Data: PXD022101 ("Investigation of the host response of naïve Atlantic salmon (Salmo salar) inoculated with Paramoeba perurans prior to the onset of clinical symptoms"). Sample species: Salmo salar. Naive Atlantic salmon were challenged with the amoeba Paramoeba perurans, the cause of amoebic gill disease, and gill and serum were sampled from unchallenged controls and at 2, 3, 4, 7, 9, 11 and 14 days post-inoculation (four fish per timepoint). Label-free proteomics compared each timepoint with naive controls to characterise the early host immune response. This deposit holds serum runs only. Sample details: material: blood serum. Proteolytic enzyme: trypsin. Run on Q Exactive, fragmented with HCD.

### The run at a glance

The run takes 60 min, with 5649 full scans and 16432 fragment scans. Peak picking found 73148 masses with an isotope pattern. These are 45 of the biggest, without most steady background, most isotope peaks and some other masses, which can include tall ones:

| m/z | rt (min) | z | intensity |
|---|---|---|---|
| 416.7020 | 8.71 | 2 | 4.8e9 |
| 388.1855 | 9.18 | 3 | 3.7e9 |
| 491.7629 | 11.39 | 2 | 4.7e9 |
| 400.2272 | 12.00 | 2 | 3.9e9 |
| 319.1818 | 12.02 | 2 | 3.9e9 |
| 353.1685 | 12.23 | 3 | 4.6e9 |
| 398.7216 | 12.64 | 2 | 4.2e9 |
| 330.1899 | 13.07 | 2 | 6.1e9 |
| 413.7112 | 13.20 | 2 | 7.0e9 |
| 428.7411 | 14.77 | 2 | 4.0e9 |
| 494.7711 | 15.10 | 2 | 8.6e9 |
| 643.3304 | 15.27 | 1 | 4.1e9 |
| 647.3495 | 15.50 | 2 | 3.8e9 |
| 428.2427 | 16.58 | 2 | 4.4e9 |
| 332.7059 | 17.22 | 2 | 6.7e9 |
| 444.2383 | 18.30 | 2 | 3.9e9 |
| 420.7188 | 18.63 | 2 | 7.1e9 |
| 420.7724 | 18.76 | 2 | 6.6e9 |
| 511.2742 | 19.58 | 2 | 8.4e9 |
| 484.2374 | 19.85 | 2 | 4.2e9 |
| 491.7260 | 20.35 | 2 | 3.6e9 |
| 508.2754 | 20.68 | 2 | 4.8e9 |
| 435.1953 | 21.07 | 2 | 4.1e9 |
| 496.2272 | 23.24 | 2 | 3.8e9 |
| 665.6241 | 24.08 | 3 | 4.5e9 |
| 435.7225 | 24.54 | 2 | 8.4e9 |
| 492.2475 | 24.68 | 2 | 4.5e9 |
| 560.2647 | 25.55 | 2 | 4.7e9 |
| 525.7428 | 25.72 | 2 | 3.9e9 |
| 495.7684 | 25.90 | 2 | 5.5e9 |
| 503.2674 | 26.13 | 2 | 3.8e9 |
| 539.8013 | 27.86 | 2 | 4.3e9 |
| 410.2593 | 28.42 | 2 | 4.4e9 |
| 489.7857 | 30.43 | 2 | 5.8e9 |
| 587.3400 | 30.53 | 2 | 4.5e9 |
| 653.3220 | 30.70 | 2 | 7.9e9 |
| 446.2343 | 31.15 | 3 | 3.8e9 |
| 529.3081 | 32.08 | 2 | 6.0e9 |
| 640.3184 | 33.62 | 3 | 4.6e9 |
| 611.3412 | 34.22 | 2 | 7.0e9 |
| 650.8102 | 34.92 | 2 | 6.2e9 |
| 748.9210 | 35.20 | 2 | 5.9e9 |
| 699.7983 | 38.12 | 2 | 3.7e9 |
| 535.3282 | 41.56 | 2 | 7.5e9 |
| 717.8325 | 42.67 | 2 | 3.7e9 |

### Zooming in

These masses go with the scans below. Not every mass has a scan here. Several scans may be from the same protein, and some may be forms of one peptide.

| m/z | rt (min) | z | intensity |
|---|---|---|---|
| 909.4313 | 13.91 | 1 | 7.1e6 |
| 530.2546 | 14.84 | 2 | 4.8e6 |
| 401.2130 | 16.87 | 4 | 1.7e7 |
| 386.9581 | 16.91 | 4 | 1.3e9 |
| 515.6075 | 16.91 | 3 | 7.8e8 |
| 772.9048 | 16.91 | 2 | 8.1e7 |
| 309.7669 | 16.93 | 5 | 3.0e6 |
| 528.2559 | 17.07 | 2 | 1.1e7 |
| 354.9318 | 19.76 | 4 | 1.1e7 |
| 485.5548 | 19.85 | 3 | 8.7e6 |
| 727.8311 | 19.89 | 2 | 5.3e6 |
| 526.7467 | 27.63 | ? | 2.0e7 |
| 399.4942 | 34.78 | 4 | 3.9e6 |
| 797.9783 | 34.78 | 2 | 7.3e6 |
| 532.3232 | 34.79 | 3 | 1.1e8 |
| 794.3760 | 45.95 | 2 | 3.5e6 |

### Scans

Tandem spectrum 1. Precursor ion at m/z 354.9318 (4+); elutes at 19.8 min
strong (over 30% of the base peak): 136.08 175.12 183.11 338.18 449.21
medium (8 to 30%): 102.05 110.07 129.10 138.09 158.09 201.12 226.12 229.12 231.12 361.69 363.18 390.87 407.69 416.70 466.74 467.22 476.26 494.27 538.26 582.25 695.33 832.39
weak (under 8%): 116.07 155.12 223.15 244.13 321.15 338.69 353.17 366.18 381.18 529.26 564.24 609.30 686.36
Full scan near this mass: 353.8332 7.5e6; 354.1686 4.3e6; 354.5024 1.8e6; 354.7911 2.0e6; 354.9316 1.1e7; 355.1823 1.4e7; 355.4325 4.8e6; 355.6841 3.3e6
Peak identities: y1 +R at 175.12, y2 +Y at 338.18, y3 +E at 467.22, y4 +D at 582.25, y5 +I at 695.33, y6 +H at 832.39, y6++ at 416.70, y8++ +DK at 538.26, b2 +EV at 229.12, b6++ at 361.69, y1-NH3 at 158.09, y2-NH3 at 321.15, y3-H2O at 449.21, y4-H2O at 564.24, y6-H2O++ at 407.69, y8-H2O++ at 529.26, b8-H2O++ at 466.74, a1 at 102.05, a2 at 201.12, internal-DK at 244.13, internal-HID at 366.18, internal-DKH at 381.18, internal-LDKH at 494.27, imm. H at 110.07, imm. Y at 136.08
Assignment: EVLDKHIDEYR (99%)
Protein: Apolipoprotein A-I (APOA1, B5XBH3)

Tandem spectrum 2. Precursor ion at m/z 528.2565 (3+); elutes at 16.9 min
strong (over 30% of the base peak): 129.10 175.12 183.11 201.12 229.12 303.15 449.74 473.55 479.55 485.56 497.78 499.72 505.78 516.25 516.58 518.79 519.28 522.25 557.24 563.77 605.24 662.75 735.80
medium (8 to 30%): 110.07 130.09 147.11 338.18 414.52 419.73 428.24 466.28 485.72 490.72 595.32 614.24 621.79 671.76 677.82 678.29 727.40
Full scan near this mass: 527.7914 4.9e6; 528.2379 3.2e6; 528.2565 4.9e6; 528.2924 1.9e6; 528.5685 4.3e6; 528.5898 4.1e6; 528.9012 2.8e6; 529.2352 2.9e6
Peak identities: nothing assigned
Assignment: unknown

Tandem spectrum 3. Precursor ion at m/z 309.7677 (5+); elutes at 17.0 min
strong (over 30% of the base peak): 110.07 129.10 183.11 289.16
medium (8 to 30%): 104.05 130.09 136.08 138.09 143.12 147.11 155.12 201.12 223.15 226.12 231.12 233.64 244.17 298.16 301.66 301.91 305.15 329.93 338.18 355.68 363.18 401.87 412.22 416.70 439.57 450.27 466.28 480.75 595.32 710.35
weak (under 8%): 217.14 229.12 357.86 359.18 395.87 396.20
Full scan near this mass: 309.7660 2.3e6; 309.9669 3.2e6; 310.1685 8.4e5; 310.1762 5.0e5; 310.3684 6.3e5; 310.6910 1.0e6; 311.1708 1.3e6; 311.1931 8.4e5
Against scan 1, this peptide measures about 128.10 Da heavier. Recurring here: scan 1's b2. Shifted by that mass, divided by the ion's charge: scan 1's y2 to 466.28 (y3 here), y3 to 595.32 (y4 here), y4 to 710.35 (y5 here), y6++ to 480.75 (y7++ here).
Peak identities: y1 +K at 147.11, y3 +YR at 466.28, y3++ at 233.64, y4 +E at 595.32, y4++ at 298.16, y5 +D at 710.35, y5++ at 355.68, y6++ +I at 412.22, y7++ +H at 480.75, y9+++ +DK at 401.87, y10+++ +L at 439.57, b2 +EV at 229.12, y1-H2O at 129.10, y1-NH3 at 130.09, y4-H2O++ at 289.16, a2 at 201.12, imm. H at 110.07, imm. Y at 136.08
Assignment: EVLDKHIDEYRK (99%)
Protein: Apolipoprotein A-I (APOA1, B5XBH3)

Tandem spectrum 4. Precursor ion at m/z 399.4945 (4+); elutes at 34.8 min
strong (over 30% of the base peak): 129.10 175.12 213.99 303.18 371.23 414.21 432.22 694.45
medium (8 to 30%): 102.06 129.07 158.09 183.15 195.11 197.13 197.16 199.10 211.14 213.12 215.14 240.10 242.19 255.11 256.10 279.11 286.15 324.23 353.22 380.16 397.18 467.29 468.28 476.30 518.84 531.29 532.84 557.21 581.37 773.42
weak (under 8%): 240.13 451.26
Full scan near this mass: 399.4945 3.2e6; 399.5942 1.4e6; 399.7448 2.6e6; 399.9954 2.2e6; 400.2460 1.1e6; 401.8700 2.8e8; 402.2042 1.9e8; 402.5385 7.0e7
Peak identities: y1 +R at 175.12, y2 +Q at 303.18, y3 +E at 432.22, y4 +V at 531.29, y6 +EI at 773.42, y7++ +K at 451.26, b2 +KL at 242.19, b3 +E at 371.23, b4 +P at 468.28, b5 +L at 581.37, b6 +I at 694.45, b8++ +KE at 476.30, b9++ +I at 532.84, y1-NH3 at 158.09, y2-NH3 at 286.15, y3-H2O at 414.21, b3-H2O at 353.22, b8-H2O++ at 467.29, internal-PL-CO at 183.15, internal-PL at 211.14, internal-PLI at 324.23, imm. E at 102.06
Assignment: KLEPLIKEIVEQR (99%)
Protein: Apolipoprotein A-I (APOA1, B5XBH3)

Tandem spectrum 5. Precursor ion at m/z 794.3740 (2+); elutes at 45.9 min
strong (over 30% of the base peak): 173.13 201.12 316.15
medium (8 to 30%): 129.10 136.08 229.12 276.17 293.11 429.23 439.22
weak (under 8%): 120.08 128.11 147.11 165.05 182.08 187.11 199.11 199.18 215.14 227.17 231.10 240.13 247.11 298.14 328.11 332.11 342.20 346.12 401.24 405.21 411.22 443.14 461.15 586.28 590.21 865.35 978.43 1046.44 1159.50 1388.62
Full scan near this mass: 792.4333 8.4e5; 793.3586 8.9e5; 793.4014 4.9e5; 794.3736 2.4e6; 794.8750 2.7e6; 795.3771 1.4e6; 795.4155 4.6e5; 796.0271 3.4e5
Peak identities: y1 +Y at 182.08, y3 +KE at 439.22, y4 +F at 586.28, y8 at 1046.44, y9 +L at 1159.50, b2 +SI at 201.12, b3 +D at 316.15, b4 +L at 429.23, y2-H2O at 293.11, b3-H2O at 298.14, b4-H2O at 411.22, a2 at 173.13, a4 at 401.24, internal-LL-CO at 199.18, internal-LL at 227.17, internal-ID at 229.12, internal-TE at 231.10, internal-FK at 276.17, internal-DTE-H2O at 328.11, internal-DDT at 332.11, internal-IDL at 342.20, internal-DTE at 346.12, internal-EFK at 405.21, internal-DDTE at 461.15, imm. F at 120.08, imm. Y at 136.08
Assignment: SIDLLDDTEFKEY (99%)
Protein: Apolipoprotein A-I (APOA1, B5XBH3)

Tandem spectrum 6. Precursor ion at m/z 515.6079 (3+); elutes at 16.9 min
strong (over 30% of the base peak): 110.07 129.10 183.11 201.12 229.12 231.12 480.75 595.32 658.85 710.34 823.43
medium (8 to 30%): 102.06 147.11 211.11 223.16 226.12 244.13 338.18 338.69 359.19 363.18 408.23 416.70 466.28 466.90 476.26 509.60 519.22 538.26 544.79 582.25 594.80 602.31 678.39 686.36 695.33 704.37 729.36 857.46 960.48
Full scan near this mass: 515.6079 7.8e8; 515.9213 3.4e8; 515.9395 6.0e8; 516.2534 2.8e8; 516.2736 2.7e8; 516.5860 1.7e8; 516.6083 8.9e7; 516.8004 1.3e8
Same neutral mass as scan 3, at another charge and at about the same time. The peaks in common include that scan's b2, y1, y3, y4, y5 and y7++.
Peak identities: y1 +K at 147.11, y3 +YR at 466.28, y4 +E at 595.32, y5 +D at 710.34, y6 +I at 823.43, y7 +H at 960.48, y7++ at 480.75, y8++ +K at 544.79, y9++ +D at 602.31, y10++ +L at 658.85, b2 +EV at 229.12, y1-H2O at 129.10, b2-H2O at 211.11, b6-H2O at 704.37, a1 at 102.06, a2 at 201.12, p-H2O+++ at 509.60, internal-DK at 244.13, imm. H at 110.07
Assignment: EVLDKHIDEYRK (99%)
Protein: Apolipoprotein A-I (APOA1, B5XBH3)
Another precursor seems to contribute: IDTQAC(cam)KPLC(cam)PDK (3+, m/z 515.92): y3 at 359.19, y4 at 519.22, y6 at 729.36, y7 at 857.46

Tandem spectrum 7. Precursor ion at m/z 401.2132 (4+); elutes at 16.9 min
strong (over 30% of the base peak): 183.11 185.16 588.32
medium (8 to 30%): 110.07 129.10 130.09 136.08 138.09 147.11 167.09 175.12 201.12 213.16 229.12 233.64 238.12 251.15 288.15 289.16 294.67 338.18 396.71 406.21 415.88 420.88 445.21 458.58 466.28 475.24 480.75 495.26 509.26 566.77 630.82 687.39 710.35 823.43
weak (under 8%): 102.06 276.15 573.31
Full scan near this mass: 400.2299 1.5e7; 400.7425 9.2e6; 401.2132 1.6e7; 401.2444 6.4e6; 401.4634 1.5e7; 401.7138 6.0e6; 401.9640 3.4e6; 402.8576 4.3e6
Peak identities: y1 +K at 147.11, y3 +YR at 466.28, y3++ at 233.64, y5 +DE at 710.35, y6 +I at 823.43, y7++ +H at 480.75, y8++ +K(cam) at 573.31, y9++ +D at 630.82, y9+++ at 420.88, y10+++ +L at 458.58, b2 +EV at 229.12, y1-H2O at 129.10, y1-NH3 at 130.09, y4-H2O++ at 289.16, b8-H2O++ at 495.26, a1 at 102.06, a2 at 201.12, p-H2O++++ at 396.71, imm. H at 110.07, imm. Y at 136.08
Assignment: EVLDK(cam)HIDEYRK (40%) or EVLDKH(cam)IDEYRK (35%)
The peaks do not settle the modification site.
Protein: Apolipoprotein A-I (APOA1, B5XBH3), if the peptide is right

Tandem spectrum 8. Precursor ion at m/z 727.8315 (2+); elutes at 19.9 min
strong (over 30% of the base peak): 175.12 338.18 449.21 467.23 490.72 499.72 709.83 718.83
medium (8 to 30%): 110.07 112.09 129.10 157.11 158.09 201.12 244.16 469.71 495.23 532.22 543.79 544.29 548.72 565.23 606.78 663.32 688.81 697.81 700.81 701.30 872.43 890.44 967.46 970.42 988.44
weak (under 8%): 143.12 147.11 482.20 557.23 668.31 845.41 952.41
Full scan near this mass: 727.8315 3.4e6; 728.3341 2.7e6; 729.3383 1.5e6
Relative to scan 1, the neutral mass is about 37.95 Da heavier. The peaks in common include that scan's y1, y2 and y3. Shifted by that mass, divided by the ion's charge: that scan's y8++ to 557.23.
Peak identities: y1 +R at 175.12, y2 +Y at 338.18, y3 +E at 467.23, y8++ at 557.23, y10++ +VL at 663.32, b8 at 988.44, y1-H2O at 157.11, y1-NH3 at 158.09, y3-H2O at 449.21, y4-NH3 at 565.23, y8-NH3++ at 548.72, b8-H2O at 970.42, a2 at 201.12, p-H2O++ at 718.83, internal-LD(ca)KH at 532.22, imm. H at 110.07, imm. R-NH3 at 112.09
Assignment: EVLDKHIDEYR and a calcium ion in place of two protons (+37.947 Da), position not fixed by the fragments (90%)
Protein: Apolipoprotein A-I (APOA1, B5XBH3)

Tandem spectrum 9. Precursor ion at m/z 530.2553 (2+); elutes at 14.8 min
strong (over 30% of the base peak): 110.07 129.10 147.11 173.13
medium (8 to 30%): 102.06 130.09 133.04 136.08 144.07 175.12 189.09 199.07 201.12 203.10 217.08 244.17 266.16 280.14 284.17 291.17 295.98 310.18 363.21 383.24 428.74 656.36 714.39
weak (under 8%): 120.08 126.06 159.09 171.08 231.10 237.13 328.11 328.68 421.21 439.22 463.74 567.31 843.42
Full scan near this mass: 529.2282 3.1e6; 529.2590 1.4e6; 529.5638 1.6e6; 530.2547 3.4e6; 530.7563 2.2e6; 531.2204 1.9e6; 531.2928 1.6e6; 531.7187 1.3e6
Peak identities: y1 +K at 147.11, y2 +Y at 310.18, y3 +E at 439.22, y4 +K at 567.31, y5 +F at 714.39, y6 +E at 843.42, b2 +DT at 217.08, y1-H2O at 129.10, y1-NH3 at 130.09, y3-H2O at 421.21, y7-H2O++ at 463.74, b2-H2O at 199.07, b3-H2O at 328.11, a2 at 189.09, imm. E at 102.06, imm. F at 120.08, imm. Y at 136.08
Assignment: DTEFKEYK (99%)
Protein: Apolipoprotein A-I (APOA1, B5XBH3)

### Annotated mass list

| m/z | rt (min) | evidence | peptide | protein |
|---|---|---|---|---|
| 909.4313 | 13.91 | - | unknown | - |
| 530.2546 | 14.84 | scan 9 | DTEFKEYK | APOA1 |
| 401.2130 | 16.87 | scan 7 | EVLDK(cam)HIDEYRK (only a guess) | APOA1, if the peptide is right |
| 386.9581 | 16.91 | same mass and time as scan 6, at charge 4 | EVLDKHIDEYRK | APOA1 |
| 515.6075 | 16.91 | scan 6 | EVLDKHIDEYRK | APOA1 |
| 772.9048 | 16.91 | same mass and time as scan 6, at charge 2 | EVLDKHIDEYRK | APOA1 |
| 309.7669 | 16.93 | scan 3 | EVLDKHIDEYRK | APOA1 |
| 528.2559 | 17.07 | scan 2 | unknown | - |
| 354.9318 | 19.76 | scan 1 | EVLDKHIDEYR | APOA1 |
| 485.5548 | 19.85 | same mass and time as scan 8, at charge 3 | EVLDKHIDEYR with a calcium ion in place of two protons (+37.947 Da); the site is not settled | APOA1 |
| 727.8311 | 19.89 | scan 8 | EVLDKHIDEYR with a calcium ion in place of two protons (+37.947 Da) (unlocalised) | APOA1 |
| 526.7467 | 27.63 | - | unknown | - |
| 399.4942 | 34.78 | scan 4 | KLEPLIKEIVEQR | APOA1 |
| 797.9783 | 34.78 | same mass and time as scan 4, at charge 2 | KLEPLIKEIVEQR | APOA1 |
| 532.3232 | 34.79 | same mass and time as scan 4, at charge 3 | KLEPLIKEIVEQR | APOA1 |
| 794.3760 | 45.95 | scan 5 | SIDLLDDTEFKEY | APOA1 |

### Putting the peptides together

- Scans 1, 3, 4, 5, 6, 8 and 9: 5 peptides of Apolipoprotein A-I (APOA1, B5XBH3). These scans cover residues 50-63 and 126-150 of its 262 residues. Scan 7 may belong here too.